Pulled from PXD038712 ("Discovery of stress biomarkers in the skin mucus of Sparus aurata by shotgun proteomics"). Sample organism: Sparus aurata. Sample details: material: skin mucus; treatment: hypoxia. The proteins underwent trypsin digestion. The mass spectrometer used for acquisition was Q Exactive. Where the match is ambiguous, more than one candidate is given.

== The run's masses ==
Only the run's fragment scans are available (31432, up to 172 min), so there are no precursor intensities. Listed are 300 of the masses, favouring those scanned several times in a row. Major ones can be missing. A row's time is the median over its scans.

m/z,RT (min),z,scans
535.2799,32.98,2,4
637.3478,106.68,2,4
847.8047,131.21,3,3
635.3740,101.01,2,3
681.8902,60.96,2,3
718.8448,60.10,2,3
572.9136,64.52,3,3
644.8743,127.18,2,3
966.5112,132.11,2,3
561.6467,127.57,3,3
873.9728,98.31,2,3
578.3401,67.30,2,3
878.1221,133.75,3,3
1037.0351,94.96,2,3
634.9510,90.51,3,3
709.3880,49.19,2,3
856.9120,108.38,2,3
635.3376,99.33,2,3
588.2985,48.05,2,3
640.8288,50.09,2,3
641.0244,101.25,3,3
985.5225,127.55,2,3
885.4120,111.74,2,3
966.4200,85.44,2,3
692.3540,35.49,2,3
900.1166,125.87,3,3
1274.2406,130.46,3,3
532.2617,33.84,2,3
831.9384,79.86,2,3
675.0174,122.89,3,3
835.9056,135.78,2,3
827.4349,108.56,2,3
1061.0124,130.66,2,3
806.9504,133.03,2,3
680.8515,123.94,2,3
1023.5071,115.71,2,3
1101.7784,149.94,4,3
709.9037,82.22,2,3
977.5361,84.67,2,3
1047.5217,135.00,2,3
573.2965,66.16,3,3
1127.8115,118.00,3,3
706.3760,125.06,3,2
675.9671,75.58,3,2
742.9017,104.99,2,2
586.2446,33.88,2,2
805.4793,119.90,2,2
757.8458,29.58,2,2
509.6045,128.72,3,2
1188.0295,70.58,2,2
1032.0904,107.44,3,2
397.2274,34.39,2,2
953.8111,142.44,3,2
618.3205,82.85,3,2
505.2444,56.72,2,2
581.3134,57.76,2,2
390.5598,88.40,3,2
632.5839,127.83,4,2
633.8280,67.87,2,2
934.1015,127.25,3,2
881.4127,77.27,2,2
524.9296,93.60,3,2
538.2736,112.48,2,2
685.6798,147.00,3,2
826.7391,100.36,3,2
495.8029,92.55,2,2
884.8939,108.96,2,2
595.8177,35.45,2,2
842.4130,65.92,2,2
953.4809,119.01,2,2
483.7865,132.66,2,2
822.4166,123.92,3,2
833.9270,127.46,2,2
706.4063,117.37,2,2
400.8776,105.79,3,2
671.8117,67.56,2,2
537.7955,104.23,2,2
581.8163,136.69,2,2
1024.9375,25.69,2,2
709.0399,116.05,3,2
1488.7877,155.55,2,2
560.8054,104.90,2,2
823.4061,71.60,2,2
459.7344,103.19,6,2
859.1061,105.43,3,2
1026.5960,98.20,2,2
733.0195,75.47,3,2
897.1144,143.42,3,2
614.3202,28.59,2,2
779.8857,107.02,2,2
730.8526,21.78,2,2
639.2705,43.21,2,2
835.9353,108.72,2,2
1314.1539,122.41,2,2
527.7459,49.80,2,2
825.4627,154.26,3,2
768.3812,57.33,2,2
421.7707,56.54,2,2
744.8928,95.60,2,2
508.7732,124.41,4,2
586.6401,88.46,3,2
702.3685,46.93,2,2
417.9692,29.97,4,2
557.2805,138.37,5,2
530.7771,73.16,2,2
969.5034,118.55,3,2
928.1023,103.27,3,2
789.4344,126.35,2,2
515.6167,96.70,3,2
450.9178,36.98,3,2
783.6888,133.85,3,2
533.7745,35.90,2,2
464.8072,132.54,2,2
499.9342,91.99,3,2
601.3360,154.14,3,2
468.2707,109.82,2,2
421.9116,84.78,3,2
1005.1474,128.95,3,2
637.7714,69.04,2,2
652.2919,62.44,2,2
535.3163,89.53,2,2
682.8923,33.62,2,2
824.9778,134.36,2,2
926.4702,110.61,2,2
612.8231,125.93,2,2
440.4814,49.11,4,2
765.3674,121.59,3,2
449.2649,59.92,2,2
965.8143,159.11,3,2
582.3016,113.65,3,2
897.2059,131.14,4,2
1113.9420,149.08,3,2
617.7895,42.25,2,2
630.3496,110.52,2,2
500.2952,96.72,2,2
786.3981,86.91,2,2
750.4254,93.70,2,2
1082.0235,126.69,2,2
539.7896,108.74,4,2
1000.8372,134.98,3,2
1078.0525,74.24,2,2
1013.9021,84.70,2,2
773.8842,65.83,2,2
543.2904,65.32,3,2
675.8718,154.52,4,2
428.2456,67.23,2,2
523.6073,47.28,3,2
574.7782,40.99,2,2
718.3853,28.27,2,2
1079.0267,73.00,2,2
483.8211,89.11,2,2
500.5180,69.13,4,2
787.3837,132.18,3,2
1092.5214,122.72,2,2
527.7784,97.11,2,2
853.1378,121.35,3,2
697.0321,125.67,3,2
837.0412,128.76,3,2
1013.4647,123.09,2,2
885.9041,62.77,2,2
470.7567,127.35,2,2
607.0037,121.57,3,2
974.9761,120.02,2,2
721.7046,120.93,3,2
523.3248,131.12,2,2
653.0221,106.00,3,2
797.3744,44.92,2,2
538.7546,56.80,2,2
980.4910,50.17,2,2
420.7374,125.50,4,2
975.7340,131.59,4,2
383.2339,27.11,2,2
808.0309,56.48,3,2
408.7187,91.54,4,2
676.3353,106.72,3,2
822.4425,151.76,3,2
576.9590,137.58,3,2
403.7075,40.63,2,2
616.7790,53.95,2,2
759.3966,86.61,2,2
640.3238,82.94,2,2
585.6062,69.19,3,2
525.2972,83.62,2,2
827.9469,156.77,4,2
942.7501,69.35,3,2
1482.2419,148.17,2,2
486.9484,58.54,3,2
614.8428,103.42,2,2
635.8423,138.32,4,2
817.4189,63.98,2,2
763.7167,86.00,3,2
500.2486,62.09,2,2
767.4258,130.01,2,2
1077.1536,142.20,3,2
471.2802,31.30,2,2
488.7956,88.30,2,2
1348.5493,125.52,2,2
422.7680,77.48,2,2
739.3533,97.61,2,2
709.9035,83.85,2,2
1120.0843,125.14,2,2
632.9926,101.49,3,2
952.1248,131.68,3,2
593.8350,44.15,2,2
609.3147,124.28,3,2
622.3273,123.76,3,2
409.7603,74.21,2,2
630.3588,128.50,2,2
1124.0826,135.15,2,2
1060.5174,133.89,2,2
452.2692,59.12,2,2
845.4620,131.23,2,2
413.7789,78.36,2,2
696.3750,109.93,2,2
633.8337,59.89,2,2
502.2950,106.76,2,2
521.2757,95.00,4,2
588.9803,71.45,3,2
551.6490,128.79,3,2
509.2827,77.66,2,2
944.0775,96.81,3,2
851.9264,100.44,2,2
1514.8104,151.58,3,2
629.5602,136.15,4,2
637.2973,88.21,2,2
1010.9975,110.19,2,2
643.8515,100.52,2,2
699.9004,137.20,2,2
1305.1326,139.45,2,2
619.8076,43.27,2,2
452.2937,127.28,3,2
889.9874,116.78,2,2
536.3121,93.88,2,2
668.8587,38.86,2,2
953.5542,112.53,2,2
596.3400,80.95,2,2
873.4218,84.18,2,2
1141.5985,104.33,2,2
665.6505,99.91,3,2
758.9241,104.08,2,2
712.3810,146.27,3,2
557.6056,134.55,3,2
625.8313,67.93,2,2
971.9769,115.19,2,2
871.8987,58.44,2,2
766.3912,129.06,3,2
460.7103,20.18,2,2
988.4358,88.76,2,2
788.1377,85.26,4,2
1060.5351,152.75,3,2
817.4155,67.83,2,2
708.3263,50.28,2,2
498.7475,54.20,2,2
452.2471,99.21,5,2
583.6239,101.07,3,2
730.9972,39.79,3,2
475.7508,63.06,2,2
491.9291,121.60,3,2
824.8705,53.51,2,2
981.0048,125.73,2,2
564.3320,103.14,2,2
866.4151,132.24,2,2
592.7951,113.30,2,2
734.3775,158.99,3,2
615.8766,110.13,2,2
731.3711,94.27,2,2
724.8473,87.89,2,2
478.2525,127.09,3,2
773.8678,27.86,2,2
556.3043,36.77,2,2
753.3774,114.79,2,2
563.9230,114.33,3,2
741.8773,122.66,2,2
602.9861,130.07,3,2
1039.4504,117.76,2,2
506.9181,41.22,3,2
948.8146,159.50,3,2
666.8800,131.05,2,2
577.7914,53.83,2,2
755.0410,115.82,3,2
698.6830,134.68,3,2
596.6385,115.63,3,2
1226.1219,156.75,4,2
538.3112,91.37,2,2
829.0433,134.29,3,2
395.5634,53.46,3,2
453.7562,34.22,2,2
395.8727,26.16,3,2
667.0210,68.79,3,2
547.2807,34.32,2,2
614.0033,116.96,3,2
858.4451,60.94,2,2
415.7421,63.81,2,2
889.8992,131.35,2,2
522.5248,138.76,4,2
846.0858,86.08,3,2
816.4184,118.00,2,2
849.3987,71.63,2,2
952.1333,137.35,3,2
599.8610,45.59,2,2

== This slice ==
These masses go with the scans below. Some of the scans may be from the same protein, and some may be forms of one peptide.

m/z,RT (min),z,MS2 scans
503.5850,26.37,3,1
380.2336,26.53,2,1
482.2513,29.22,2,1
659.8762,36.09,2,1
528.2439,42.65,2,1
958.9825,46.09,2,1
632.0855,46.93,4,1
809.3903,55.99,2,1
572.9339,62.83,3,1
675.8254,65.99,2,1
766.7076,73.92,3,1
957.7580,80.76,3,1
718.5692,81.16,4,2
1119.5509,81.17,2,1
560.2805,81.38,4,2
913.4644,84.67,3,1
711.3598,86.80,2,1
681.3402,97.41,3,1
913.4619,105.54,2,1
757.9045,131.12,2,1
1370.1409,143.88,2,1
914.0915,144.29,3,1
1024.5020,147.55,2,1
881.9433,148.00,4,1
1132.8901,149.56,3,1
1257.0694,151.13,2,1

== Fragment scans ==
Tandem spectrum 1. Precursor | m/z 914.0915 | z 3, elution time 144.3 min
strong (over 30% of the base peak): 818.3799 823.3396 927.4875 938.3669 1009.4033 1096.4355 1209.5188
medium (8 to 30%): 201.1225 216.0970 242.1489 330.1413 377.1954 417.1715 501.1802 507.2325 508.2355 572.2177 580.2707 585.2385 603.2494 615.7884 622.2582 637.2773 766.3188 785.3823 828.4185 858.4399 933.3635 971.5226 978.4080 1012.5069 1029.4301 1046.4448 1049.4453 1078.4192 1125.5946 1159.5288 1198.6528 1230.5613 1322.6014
Fragment matches:
- 1096.4355: y10
- 938.3669: y8
- 823.3396: y7
- 1209.5188: y11
- 1009.4033: y9
- 216.0970: b2
- 1046.4448: b10
- 201.1225: int SL
- 508.2355: y4
- 637.2773: y5
- 585.2385: b5-H2O
- 417.1715: b4
- 1322.6014: y12
- 1029.4301: b10-NH3
- 1159.5288: b11
- 1078.4192: y10-H2O
- 1230.5613: b12
- 603.2494: b5
- 377.1954: y3
- 766.3188: y6
- 330.1413: b3
- 933.3635: b9
Match: SQNSWGTGDLLATSLISAN(+0.98)GEEMAMR 99%
Protein: Lamin A (LMNA, A0A671W445)

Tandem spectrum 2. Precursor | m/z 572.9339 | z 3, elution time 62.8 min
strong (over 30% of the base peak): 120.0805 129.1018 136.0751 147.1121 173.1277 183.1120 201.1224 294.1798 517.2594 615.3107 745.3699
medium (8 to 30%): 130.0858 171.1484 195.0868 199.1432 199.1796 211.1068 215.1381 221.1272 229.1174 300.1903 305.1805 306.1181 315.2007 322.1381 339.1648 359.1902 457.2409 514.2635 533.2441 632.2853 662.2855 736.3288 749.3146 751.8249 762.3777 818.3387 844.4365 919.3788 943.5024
Fragment matches:
- 201.1224: a2
- 120.0805: imm. F
- 615.3107: y5
- 147.1121: y1
- 129.1018: y1-H2O
- 136.0751: imm. Y
- 294.1798: y2
- 514.2635: y4
- 130.0858: y1-NH3
- 762.3777: y6
- 195.0868: int GH
- 211.1068: b2-H2O
- 662.2855: b6-H2O
- 322.1381: int TGY
- 749.3146: b7-H2O
- 229.1174: b2
- 457.2409: y3
- 533.2441: b5-H2O
- 736.3288: y13-NH3^2
- 339.1648: b3-H2O
Match: EVQGHESSTFTGYFK 99%
Protein: Gelsolin (GSN, A0A671U3D8)

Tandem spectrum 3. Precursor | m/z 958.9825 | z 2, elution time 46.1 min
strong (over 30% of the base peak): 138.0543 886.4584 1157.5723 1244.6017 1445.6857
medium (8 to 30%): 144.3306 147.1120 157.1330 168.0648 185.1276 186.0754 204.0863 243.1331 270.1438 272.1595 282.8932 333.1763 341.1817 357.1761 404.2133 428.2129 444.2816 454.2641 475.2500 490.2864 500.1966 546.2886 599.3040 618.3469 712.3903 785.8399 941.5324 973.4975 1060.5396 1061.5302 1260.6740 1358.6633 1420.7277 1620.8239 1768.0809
Fragment matches:
- 1157.5723: y13
- 886.4584: y10
- 1244.6017: y14
- 1445.6857: y16
- 546.2886: y6
- 341.1817: b4-H2O
- 1358.6633: y15
- 1060.5396: y12
- 185.1276: b2
- 333.1763: y3
- 404.2133: y4
- 475.2500: y5
- 147.1120: y1
- 973.4975: y11
- 272.1595: b3
- 157.1330: a2
- 454.2641: b5-H2O
Match: LASSLSNSPSSPSGVAAAGEK 99%
Protein: non-specific serine/threonine protein kinase (MAST2, A0A671W760)

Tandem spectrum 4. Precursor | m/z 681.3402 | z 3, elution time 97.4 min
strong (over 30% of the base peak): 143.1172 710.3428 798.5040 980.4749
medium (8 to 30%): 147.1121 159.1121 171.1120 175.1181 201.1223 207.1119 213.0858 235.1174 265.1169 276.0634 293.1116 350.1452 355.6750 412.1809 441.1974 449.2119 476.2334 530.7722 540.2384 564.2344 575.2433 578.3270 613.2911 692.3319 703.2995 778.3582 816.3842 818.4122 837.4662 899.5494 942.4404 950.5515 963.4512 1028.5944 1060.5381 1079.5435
Fragment matches:
- 710.3428: y6
- 980.4749: y9
- 703.2995: b6
- 816.3842: b7
- 147.1121: y1
- 963.4512: b8
- 1079.5435: y10
- 355.6750: y6^2
- 564.2344: int PHDVD
- 476.2334: y4
- 350.1452: int PHD
- 613.2911: y5
- 449.2119: int VPHD
- 412.1809: int PDAQ
- 575.2433: b5
- 540.2384: int PDAQQ
- 692.3319: y6-H2O
Match: YPDAQQLFVGNVPHDVDK 99%
Protein: GTPase activating protein (SH3 domain) binding protein 1 (G3BP1, A0A671US19)

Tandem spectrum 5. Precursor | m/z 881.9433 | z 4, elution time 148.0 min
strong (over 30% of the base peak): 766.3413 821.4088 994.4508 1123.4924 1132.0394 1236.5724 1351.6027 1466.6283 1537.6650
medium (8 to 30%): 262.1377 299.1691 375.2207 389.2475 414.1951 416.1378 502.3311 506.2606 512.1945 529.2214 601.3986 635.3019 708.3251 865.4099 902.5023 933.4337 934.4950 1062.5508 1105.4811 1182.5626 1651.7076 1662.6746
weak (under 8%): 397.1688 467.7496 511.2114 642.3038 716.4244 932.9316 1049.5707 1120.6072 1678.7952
Fragment matches:
- 1132.0394: y21^2
- 821.4088: b8
- 934.4950: b9
- 1062.5508: b10
- 708.3251: b7
- 389.2475: y4
- 933.4337: y17^2 M+1
- 902.5023: y8
- 1182.5626: y22^2
- 502.3311: y5
- 601.3986: y6
- 716.4244: y7
- 932.9316: y17^2
- 467.7496: b9^2
- 1678.7952: y15
- 1120.6072: y10
- 1049.5707: y9
Match: GAEHLAELLQVTPTSLGEGQEEDAFWDVLGGKK 90%
Protein: Gelsolin (GSN, A0A671U3D8)

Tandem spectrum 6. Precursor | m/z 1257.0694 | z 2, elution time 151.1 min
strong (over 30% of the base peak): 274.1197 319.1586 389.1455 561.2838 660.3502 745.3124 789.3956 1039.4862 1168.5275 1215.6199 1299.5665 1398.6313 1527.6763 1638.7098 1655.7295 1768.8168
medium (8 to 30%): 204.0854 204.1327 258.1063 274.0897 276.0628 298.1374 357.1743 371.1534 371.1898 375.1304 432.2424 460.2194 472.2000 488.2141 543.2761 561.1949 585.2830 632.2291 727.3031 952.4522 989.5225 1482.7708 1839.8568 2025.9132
Fragment matches:
- 389.1455: b3
- 1299.5665: y11
- 1655.7295: y14
- 561.2838: y5
- 1039.4862: y9
- 1638.7098: y14-NH3
- 660.3502: y6
- 274.1197: b2
- 1168.5275: y10
- 1527.6763: y13
- 789.3956: y7
- 1398.6313: y12
- 319.1586: y3
- 1768.8168: y15
- 745.3124: b7
- 258.1063: int QE
- 204.1327: y2
- 276.0628: int C(+57.02)D
- 1839.8568: y16
- 2025.9132: y18
- 432.2424: y4
- 952.4522: y8
- 488.2141: b4
- 727.3031: b7-H2O
- 357.1743: int QEV
- 460.2194: a4
- 375.1304: int C(+57.02)DV
- 371.1898: int IQE
- 543.2761: y5-H2O
Match: LC(+57.02)DVGEAIQEVMESYEVELDGK 99%
Protein: Methionine aminopeptidase 2 (METAP2, A0A671WX45)

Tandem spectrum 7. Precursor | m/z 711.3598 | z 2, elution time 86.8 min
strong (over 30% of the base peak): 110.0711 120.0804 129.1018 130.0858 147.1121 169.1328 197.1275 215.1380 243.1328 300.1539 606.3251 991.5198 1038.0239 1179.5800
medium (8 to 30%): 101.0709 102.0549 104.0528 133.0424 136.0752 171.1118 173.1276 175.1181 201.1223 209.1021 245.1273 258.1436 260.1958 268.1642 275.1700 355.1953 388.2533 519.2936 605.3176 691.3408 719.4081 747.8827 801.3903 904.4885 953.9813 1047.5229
Fragment matches:
- 300.1539: b3
- 215.1380: a2
- 129.1018: y1-H2O
- 991.5198: y9
- 147.1121: y1
- 243.1328: b2
- 1179.5800: y11
- 606.3251: y5
- 130.0858: y1-NH3
- 904.4885: y8
- 102.0549: imm. E
- 101.0709: imm. Q
- 719.4081: y6
- 201.1223: int LS
- 258.1436: y2-NH3
- 104.0528: imm. M
- 388.2533: y3
- 275.1700: y2
- 173.1276: int LS-CO
- 519.2936: y4
Match: LEGMSGQLSMLQK 99%
Protein: Lamin A (LMNA, A0A671W445)

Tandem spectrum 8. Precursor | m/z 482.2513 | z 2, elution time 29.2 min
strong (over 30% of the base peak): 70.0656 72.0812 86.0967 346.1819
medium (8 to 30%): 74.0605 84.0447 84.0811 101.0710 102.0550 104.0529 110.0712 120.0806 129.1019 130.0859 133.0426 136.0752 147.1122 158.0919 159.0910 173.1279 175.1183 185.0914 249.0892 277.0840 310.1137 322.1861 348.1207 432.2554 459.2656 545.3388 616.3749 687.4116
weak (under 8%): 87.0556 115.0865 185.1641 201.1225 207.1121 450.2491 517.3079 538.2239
Fragment matches:
- 86.0967: imm. L/I
- 72.0812: imm. V
- 175.1183: y1
- 102.0550: imm. E
- 687.4116: y7
- 84.0447: imm. E-H2O
- 104.0529: imm. M
- 616.3749: y6
- 432.2554: y4
- 249.0892: a2
- 277.0840: b2
- 158.0919: y1-NH3
- 545.3388: y5
- 348.1207: b3
- 173.1279: int LS-CO
- 201.1225: int LS
- 450.2491: p-CH4SO^2
Match: M(+15.99)EAALSAVR 99%
Protein: Gelsolin (GSN, A0A671U3D8)

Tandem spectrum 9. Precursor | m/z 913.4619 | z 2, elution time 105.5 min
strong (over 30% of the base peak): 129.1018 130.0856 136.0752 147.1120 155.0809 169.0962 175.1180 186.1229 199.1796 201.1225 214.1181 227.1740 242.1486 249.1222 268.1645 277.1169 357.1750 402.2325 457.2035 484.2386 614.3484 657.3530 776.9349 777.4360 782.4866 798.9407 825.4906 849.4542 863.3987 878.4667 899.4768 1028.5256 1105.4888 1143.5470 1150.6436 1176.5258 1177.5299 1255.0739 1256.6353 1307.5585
Fragment matches:
- 129.1018: y1-H2O
- 899.4768: y8
- 186.1229: a2
- 1143.5470: y10
- 614.3484: y5
- 1256.6353: y11
- 147.1120: y1
- 457.2035: b4
- 214.1181: b2
- 1028.5256: y9
- 130.0856: y1-NH3
- 357.1750: int QDL
Match: NVQDLLDEPTSPLQEK 99%
Protein: Importin subunit alpha (KPNA2, A0A671TQX5)

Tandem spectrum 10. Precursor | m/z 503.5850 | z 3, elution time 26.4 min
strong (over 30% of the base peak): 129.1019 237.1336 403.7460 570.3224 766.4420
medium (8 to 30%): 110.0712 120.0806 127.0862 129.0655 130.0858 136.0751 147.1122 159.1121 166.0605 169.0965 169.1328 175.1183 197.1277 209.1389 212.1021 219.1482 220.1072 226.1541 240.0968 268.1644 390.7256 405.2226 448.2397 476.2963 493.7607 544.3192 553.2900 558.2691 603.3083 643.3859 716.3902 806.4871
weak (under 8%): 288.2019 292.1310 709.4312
Fragment matches:
- 110.0712: imm. H
- 175.1183: y1
- 240.0968: b2-H2O
- 544.3192: y4
- 643.3859: y5
- 390.7256: y6^2
- 448.2397: y7^2
- 553.2900: y9-NH3^2
- 288.2019: y2
Match: EQEQVDHVQQLR 99%
Protein: GRIP and coiled-coil domain-containing protein 1 (GCC1, A0A671UDI2)

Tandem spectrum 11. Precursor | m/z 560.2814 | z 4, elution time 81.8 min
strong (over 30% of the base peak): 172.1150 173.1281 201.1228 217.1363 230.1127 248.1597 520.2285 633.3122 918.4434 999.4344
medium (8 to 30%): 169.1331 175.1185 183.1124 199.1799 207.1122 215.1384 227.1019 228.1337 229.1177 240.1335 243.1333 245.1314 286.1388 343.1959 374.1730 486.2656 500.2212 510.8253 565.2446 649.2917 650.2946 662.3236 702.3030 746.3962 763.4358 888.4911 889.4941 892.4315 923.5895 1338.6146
Fragment matches:
- 217.1363: a2
- 248.1597: y2
- 999.4344: y9
- 245.1314: b2
- 1338.6146: y12
- 374.1730: b3
- 500.2212: y9^2
- 702.3030: y6
- 565.2446: y5
Match: MLEVLGEKPELPEAHSDDTK 90%
Protein: Gelsolin (GSN, A0A671U3D8)

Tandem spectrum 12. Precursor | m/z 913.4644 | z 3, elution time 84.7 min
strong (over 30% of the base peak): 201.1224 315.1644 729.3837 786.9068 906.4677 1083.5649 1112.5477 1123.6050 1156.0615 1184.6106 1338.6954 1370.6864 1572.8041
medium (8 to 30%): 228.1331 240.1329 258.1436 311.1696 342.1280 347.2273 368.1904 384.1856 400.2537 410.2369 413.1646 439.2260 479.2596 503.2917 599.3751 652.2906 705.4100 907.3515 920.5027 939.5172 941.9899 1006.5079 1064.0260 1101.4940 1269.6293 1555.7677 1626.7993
Fragment matches:
- 1112.5477: y22^2
- 1123.6050: y11
- 906.4677: y18^2
- 1572.8041: y15
- 201.1224: b2
- 729.3837: y7
- 315.1644: b4
- 1156.0615: y23^2
- 786.9068: y15^2
- 1338.6954: y13
- 413.1646: int PDEA
- 941.9899: y19^2
- 1269.6293: y26^2
- 410.2369: b5-H2O
- 228.1331: int GGL
- 342.1280: int PDE
- 258.1436: b3
- 311.1696: int APAA
- 1555.7677: y15-NH3
- 503.2917: y5
- 1064.0260: y21^2
- 1006.5079: y20^2
- 240.1329: b3-H2O
- 939.5172: y9
Match: TVGGLSPDEAPAAPHSQPSPIPEAGSLR 99%
Protein: Zona occludens protein 1 (TJP1, A0A671VA51)

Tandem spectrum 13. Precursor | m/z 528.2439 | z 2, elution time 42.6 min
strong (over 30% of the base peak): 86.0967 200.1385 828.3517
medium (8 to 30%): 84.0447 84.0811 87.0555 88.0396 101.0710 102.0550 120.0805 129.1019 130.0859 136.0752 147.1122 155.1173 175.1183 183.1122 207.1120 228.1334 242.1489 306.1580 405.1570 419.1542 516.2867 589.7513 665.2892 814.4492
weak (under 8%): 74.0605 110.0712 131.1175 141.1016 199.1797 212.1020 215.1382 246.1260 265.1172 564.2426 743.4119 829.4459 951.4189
Fragment matches:
- 86.0967: imm. L/I
- 200.1385: a2
- 828.3517: y6
- 136.0752: imm. Y
- 84.0447: imm. E-H2O
- 665.2892: y5
- 228.1334: b2
- 175.1183: y1
- 102.0550: imm. E
- 87.0555: a1
- 306.1580: y2
- 265.1172: int YT
- 564.2426: y4
- 74.0605: imm. T
Match: NIYTEEMR 99%
Protein: Lamin A (LMNA, A0A671W445)

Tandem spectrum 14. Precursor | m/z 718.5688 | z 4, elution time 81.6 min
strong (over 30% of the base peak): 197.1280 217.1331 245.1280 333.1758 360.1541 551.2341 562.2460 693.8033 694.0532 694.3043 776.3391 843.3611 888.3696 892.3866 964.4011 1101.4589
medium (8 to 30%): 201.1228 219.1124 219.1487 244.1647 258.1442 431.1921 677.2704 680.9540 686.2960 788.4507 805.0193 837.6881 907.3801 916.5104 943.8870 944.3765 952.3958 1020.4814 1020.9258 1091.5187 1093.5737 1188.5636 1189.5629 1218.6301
Fragment matches:
- 964.4011: y10
- 217.1331: int PF-CO
- 333.1758: y3
- 562.2460: y6
- 551.2341: y11^2
- 694.0532: y27^4 M+1
- 694.3043: y27^4 M+2
- 892.3866: y26^3
- 1101.4589: y11
- 843.3611: y25^3
- 360.1541: int PFD
- 776.3391: y8
- 197.1280: b2
- 693.8033: y27^4
- 888.3696: y18^2
- 245.1280: int PF
- 677.2704: y7
- 1020.9258: y20^2
- 907.3801: y9
- 431.1921: int PFDA
- 805.0193: y24^3
- 943.8870: y19-NH3^2
- 680.9540: y20^3
- 952.3958: y19^2
- 258.1442: y2-H2O
- 686.2960: y14^2
Match: VPFDASTLHQSDAMAAQHGMVDGGDGEK 99%
Protein: Gelsolin (GSN, A0A671U3D8)

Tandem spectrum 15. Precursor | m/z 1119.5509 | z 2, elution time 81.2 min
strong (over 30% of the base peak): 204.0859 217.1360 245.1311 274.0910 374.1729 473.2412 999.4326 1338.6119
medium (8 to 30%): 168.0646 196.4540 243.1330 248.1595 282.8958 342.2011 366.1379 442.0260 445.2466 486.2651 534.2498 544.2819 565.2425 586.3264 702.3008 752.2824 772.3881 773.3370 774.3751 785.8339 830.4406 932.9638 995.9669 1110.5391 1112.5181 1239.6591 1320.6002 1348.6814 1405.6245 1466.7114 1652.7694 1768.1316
The same neutral mass as scan 11, at another charge. The peaks in common include that scan's b2, b3, y2, y5, y6, y9 and y12.
Fragment matches:
- 1338.6119: y12
- 374.1729: b3
- 999.4326: y9
- 473.2412: b4
- 217.1360: a2
- 245.1311: b2
- 1652.7694: y15
- 773.3370: y7
- 565.2425: y5
- 702.3008: y6
- 1466.7114: y13
- 772.3881: b7
- 995.9669: b18^2
- 445.2466: a4
- 1110.5391: p-H2O^2
- 248.1595: y2
- 1239.6591: b11
- 932.9638: y17^2
- 1320.6002: y12-H2O
- 1112.5181: y10
- 586.3264: b5
- 243.1330: int LE
- 342.2011: int LEV
Match: MLEVLGEKPELPEAHSDDTK 99%
Protein: Gelsolin (GSN, A0A671U3D8)

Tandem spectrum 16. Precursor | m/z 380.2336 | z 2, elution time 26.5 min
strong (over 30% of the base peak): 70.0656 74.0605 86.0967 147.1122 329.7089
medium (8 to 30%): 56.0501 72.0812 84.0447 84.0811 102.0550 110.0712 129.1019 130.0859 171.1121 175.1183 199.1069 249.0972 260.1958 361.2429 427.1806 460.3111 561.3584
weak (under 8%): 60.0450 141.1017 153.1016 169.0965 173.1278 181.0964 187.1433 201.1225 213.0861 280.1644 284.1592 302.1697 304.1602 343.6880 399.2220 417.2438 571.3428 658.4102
Fragment matches:
- 70.0656: imm. P
- 329.7089: y6^2
- 74.0605: a1
- 147.1122: y1
- 86.0967: imm. L/I
- 129.1019: y1-H2O
- 171.1121: a2
- 260.1958: y2
- 561.3584: y5
- 130.0859: y1-NH3
- 84.0811: imm. K-NH3
- 199.1069: b2
- 361.2429: y3
- 72.0812: imm. V
- 460.3111: y4
- 658.4102: y6
- 399.2220: b4
- 302.1697: int TVT
- 201.1225: int TV
- 284.1592: int TVT-H2O
- 173.1278: int TV-CO
- 181.0964: b2-H2O
Match: TPTVTIK 99%
Protein: Gelsolin (GSN, A0A671U3D8)

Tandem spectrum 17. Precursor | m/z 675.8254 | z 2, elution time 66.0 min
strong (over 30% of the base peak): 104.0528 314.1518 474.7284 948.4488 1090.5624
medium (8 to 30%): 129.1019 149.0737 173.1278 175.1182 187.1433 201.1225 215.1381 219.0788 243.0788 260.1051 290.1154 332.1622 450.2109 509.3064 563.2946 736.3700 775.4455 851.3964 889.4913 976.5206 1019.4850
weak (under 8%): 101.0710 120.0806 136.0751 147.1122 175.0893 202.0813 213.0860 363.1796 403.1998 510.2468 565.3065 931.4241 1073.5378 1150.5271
Fragment matches:
- 104.0528: imm. M
- 948.4488: y9
- 314.1518: b3-H2O
- 474.7284: y9^2
- 736.3700: y7
- 1019.4850: y10
- 201.1225: b2
- 851.3964: y8
- 175.1182: y1
- 332.1622: b3
- 173.1278: a2
- 219.0788: int SM
- 290.1154: int SMA
- 136.0751: imm. Y
- 565.3065: y5
- 510.2468: y10^2
- 1150.5271: y11
- 403.1998: b4
- 213.0860: int PD
- 931.4241: y9-NH3
Match: LSMAPDGNGGLYR 99%
Protein: UDP-N-acetylhexosamine pyrophosphorylase (UAP1, A0A671W0J6)
Probably mixed in: MQNSNVLISGMR (2+), giving b2 260.1051, y3 363.1796, y4 450.2109, y5 563.2946, y7 775.4455, y8 889.4913, y9 976.5206, y10 1090.5624

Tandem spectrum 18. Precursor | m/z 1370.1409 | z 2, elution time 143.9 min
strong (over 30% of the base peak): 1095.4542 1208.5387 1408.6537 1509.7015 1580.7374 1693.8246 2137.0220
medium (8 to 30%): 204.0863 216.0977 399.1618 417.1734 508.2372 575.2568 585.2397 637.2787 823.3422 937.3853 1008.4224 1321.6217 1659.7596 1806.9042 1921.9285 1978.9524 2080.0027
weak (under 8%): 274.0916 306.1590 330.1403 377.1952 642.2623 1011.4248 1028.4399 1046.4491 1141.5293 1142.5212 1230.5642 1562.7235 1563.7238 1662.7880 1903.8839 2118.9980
Compared with scan 1, this peptide measures about 0.99 Da lighter. Recurring here: that scan's b3, b4, b10, b12, y3, y4, y5 and y7. Shifted by that mass: scan 1's y8 to 937.3853, y9 to 1008.4224, y10 to 1095.4542, y11 to 1208.5387, y12 to 1321.6217.
Fragment matches:
- 1095.4542: y10
- 1580.7374: y15
- 1509.7015: y14
- 1408.6537: y13
- 1208.5387: y11
- 1693.8246: y16
- 2137.0220: y21
- 937.3853: y8
- 1978.9524: y19
- 1008.4224: y9
- 1321.6217: y12
- 216.0977: b2
- 1806.9042: y17
- 823.3422: y7
- 585.2397: b5-H2O
- 399.1618: b4-H2O
- 637.2787: y5
- 508.2372: y4
- 417.1734: b4
- 2080.0027: y20
- 1921.9285: y18
- 1563.7238: y15-NH3
- 1562.7235: y15-H2O
- 1230.5642: b12
- 377.1952: y3
- 1028.4399: b10-H2O
- 1046.4491: b10
- 1141.5293: b11-H2O
- 306.1590: y2
- 642.2623: b6-H2O
- 2118.9980: y21-H2O
- 330.1403: b3
Match: SQNSWGTGDLLATSLISANGEEMAMR 99%
Protein: Lamin A (LMNA, A0A671W445)

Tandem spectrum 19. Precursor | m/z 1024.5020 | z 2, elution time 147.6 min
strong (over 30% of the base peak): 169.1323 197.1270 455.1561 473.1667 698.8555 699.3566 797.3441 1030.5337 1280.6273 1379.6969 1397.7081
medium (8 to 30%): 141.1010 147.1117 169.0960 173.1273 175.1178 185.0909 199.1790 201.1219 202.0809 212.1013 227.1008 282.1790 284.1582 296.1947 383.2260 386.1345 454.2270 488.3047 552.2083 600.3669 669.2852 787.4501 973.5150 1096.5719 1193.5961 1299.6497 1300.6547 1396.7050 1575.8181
Fragment matches:
- 1280.6273: y12
- 169.1323: int PV-CO
- 197.1270: int PV
- 1030.5337: y10
- 1379.6969: y13
- 473.1667: b4
- 455.1561: b4-H2O
- 147.1117: y1
- 1193.5961: y11
- 669.2852: b6
- 552.2083: b5-H2O
- 296.1947: int PVV
- 383.2260: int SPVV
- 284.1582: int SPV
- 201.1219: int IS
- 1575.8181: y15
- 973.5150: y9
- 488.3047: y4
- 787.4501: y7
- 386.1345: b3
- 185.0909: int SP
- 173.1273: int IS-CO
Match: C(+39.99)EISPVVSYGGEGLEELVK 70%; alternatively something else 30%
Protein: UDP-N-acetylhexosamine pyrophosphorylase (UAP1, A0A671W0J6), if the peptide is right

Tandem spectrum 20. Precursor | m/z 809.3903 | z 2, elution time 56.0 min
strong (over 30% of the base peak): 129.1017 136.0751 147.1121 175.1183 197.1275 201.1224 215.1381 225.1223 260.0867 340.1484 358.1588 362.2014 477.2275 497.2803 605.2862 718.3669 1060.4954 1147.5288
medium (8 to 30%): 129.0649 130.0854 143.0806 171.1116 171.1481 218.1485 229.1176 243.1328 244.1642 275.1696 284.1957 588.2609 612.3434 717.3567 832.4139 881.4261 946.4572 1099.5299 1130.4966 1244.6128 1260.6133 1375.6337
Fragment matches:
- 1147.5288: y11
- 215.1381: a2
- 340.1484: b3-H2O
- 362.2014: y4
- 1060.4954: y10
- 201.1224: y2-NH3
- 477.2275: y5
- 225.1223: b2-H2O
- 358.1588: b3
- 129.1017: y1-H2O
- 605.2862: y6
- 718.3669: y7
- 147.1121: y1
- 260.0867: int DSG
- 946.4572: y9
- 832.4139: y8
- 1130.4966: y11-NH3
- 1260.6133: y12
- 229.1176: int LD
- 1375.6337: y13
- 130.0854: y1-NH3
- 243.1328: b2
- 275.1696: y3
- 129.0649: int GA
- 588.2609: y6-NH3
- 218.1485: y2
Match: ELDLSNNNLQDSGAK 99%
Protein: NACHT domain-containing protein (A0A671UHJ9)

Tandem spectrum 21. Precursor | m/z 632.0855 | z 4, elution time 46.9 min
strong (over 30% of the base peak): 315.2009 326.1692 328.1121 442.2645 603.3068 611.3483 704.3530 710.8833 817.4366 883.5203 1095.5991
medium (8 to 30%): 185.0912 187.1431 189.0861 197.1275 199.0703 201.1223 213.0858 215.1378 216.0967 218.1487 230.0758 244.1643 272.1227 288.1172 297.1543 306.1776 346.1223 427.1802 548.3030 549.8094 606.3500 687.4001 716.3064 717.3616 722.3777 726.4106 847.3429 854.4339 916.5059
Fragment matches:
- 611.3483: y6
- 315.2009: y3
- 297.1543: int QPA
- 306.1776: y6^2
- 722.3777: y7-NH3
- 218.1487: y2
- 201.1223: y2-NH3
- 549.8094: b11^2
- 854.4339: y8
- 726.4106: b7
- 606.3500: b12^2
Match: KKPSEGVTLTGISQTGSDQPAQPAK 90%
Protein: Protein kinase C and casein kinase substrate in neurons 2 (PACSIN2, A0A671VY08)

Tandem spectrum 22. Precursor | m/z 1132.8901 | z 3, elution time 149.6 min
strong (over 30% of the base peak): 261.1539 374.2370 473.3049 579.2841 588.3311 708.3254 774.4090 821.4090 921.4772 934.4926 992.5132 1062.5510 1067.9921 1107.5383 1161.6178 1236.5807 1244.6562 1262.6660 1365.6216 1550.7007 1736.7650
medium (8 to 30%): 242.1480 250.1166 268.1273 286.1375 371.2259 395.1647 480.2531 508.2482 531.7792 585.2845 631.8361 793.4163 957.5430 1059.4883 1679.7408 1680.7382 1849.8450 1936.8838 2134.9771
Compared with scan 5, the neutral mass is about 128.10 Da lighter. Recurring here: scan 5's b7, b8, b9 and b10. Shifted by that mass: scan 5's y4 to 261.1539 (y3 here), y5 to 374.2370 (y4 here), y6 to 473.3049 (y5 here), y7 to 588.3311 (y6 here), y8 to 774.4090 (y7 here).
Fragment matches:
- 821.4090: b8
- 934.4926: b9
- 1161.6178: b11
- 1062.5510: b10
- 1262.6660: b12
- 261.1539: y3
- 374.2370: y4
- 1736.7650: y16
- 708.3254: b7
- 774.4090: y7
- 588.3311: y6
- 1550.7007: y14
- 921.4772: y8
- 1244.6562: b12-H2O
- 1067.9921: y20^2
- 1365.6216: y12
- 1236.5807: y11
- 1107.5383: y10
- 579.2841: b6
- 473.3049: y5
- 992.5132: y9
- 508.2482: b5
- 2134.9771: y20
- 268.1273: int PTS-H2O
- 631.8361: b12^2
- 531.7792: b10^2
- 585.2845: int PTSLGE
- 480.2531: a5
- 1680.7382: y15 M+1
- 395.1647: b4
- 242.1480: int LQ
- 1059.4883: y20-NH3^2
- 1679.7408: y15
- 1936.8838: y18
- 793.4163: a8
- 1849.8450: y17
- 286.1375: int PTS
Match: GAEHLAELLQVTPTSLGEGQEEDAFWDVLGGK 99%
Protein: Gelsolin (GSN, A0A671U3D8)

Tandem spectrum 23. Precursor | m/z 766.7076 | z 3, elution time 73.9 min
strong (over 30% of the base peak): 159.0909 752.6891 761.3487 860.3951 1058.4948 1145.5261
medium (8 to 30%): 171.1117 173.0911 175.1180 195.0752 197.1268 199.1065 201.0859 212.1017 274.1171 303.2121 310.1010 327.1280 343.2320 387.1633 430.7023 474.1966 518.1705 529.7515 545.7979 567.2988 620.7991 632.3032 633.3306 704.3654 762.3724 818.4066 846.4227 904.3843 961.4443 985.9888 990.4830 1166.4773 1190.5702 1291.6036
Fragment matches:
- 761.3487: b7-H2O
- 303.2121: y2
- 212.1017: b2
- 762.3724: y7
- 175.1180: y1
- 985.9888: y18^2
- 633.3306: y6
- 1291.6036: y12
- 195.0752: b2-NH3
- 990.4830: y9
- 1190.5702: y11
- 310.1010: b3-NH3
- 327.1280: b3
Match: NPDPNIQNLTEAEVETGGDKR selected as M+1 90%
Protein: GRIP and coiled-coil domain-containing protein 1 (GCC1, A0A671UDI2)

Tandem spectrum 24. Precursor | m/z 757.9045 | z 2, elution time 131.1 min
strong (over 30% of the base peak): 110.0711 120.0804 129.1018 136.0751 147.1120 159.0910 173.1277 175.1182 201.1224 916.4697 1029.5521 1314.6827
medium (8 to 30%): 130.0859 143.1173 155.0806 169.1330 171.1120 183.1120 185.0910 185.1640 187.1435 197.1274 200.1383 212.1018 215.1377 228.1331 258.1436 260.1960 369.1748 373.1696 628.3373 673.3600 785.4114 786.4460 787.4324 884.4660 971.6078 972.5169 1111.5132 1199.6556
Fragment matches:
- 173.1277: a2
- 1029.5521: y8
- 201.1224: b2
- 175.1182: y1
- 916.4697: y7
- 1314.6827: y11
- 787.4324: y6
- 1199.6556: y10
- 373.1696: b4
- 183.1120: b2-H2O
Match: TVDGILEQIELER 99%
Protein: Cullin-4A (CUL4A, A0A671THT0)

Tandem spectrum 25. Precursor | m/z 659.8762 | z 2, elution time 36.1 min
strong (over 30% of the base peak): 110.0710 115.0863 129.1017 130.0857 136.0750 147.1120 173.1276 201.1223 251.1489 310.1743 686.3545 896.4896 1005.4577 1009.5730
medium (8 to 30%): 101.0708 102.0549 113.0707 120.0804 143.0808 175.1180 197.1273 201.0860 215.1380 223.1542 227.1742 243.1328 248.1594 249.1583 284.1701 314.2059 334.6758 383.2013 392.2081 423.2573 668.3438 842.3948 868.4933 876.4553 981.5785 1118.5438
Fragment matches:
- 129.1017: y1-H2O
- 136.0750: imm. Y
- 147.1120: y1
- 310.1743: y2
- 896.4896: b9
- 1009.5730: b10
- 686.3545: b7
- 130.0857: y1-NH3
- 981.5785: a10
- 868.4933: a9
- 383.2013: b8-H2O^2
- 423.2573: y3
- 392.2081: b8^2
- 101.0708: imm. Q
- 334.6758: b7-H2O^2
- 668.3438: b7-H2O
Match: RQVGSGTPIIYK 90%
Protein: Lamin A (LMNA, A0A671W445)
Probably mixed in: SILYDEQSVHK (2+), giving b2 201.1223, y2 284.1701, b3 314.2059, y7 842.3948, y8 1005.4577, y9 1118.5438

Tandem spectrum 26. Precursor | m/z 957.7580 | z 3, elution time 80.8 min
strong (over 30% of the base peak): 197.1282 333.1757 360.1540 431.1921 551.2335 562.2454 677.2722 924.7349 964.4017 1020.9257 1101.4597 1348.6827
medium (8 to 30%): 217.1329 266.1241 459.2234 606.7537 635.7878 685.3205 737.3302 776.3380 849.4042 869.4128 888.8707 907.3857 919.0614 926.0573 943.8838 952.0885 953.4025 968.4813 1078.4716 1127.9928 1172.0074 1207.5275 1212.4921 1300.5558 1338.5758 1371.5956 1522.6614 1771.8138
The same neutral mass as scan 14, in a different charge state. Recurring here: scan 14's y6, y7, y8, y9, y10, y11, y11^2 and y20^2.
Fragment matches:
- 964.4017: y10
- 562.2454: y6
- 333.1757: y3
- 924.7349: y27^3
- 360.1540: int PFD
- 1101.4597: y11
- 551.2335: y11^2
- 1020.9257: y20^2
- 677.2722: y7
- 431.1921: int PFDA
- 197.1282: b2
- 776.3380: y8
- 1300.5558: y13
- 459.2234: b4
- 685.3205: b13^2
- 1212.4921: y12-NH3
- 1371.5956: y14
- 943.8838: y19-NH3^2
- 968.4813: b9
- 606.7537: y12-NH3^2
- 1127.9928: y22^2
- 952.0885: p-NH3^3
- 907.3857: y9
- 266.1241: int HQ
Match: VPFDASTLHQSDAMAAQHGMVDGGDGEK 99%
Protein: Gelsolin (GSN, A0A671U3D8)

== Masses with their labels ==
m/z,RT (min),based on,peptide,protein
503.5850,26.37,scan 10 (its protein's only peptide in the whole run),EQEQVDHVQQLR,GCC1 (rests on one peptide)
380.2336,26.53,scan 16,TPTVTIK,GSN
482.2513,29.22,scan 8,M(+15.99)EAALSAVR,GSN
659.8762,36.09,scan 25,RQVGSGTPIIYK,LMNA
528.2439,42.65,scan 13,NIYTEEMR,LMNA
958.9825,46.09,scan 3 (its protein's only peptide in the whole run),LASSLSNSPSSPSGVAAAGEK,MAST2 (rests on one peptide)
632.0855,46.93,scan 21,KKPSEGVTLTGISQTGSDQPAQPAK,PACSIN2
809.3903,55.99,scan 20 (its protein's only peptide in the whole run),ELDLSNNNLQDSGAK,NACHT domain-containing protein (A0A671UHJ9) (rests on one peptide)
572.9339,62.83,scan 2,EVQGHESSTFTGYFK,GSN
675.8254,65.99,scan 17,LSMAPDGNGGLYR,UAP1
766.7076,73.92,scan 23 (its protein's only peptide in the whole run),NPDPNIQNLTEAEVETGGDKR selected as M+1,GCC1 (rests on one peptide)
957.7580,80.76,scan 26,VPFDASTLHQSDAMAAQHGMVDGGDGEK,GSN
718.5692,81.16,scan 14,VPFDASTLHQSDAMAAQHGMVDGGDGEK,GSN
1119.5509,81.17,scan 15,MLEVLGEKPELPEAHSDDTK,GSN
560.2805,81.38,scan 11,MLEVLGEKPELPEAHSDDTK,GSN
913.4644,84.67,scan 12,TVGGLSPDEAPAAPHSQPSPIPEAGSLR,TJP1
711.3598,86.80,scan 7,LEGMSGQLSMLQK,LMNA
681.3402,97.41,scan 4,YPDAQQLFVGNVPHDVDK,G3BP1
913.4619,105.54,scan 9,NVQDLLDEPTSPLQEK,KPNA2
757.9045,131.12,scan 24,TVDGILEQIELER,CUL4A
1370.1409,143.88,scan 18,SQNSWGTGDLLATSLISANGEEMAMR,LMNA
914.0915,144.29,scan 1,SQNSWGTGDLLATSLISAN(+0.98)GEEMAMR,LMNA
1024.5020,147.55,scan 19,C(+39.99)EISPVVSYGGEGLEELVK (uncertain),"UAP1, if the peptide is right"
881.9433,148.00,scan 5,GAEHLAELLQVTPTSLGEGQEEDAFWDVLGGKK,GSN
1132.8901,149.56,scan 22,GAEHLAELLQVTPTSLGEGQEEDAFWDVLGGK,GSN
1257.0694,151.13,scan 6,LC(+57.02)DVGEAIQEVMESYEVELDGK,METAP2

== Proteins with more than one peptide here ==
- Scans 1, 7, 13, 18 and 25: 4 peptides of Lamin A (LMNA, A0A671W445). These scans cover residues 202-209, 292-304, 497-508 and 542-567 of its 651 residues.
- Scans 2, 5, 8, 11, 14, 15, 16, 22 and 26: 7 peptides of Gelsolin (GSN, A0A671U3D8). These scans cover residues 149-163, 271-290, 425-452, 622-654, 725-733 and 746-752 of its 784 residues.
- Scans 10 and 23: 2 peptides of GRIP and coiled-coil domain-containing protein 1 (GCC1, A0A671UDI2). These scans cover residues 242-253 and 455-475 of its 769 residues.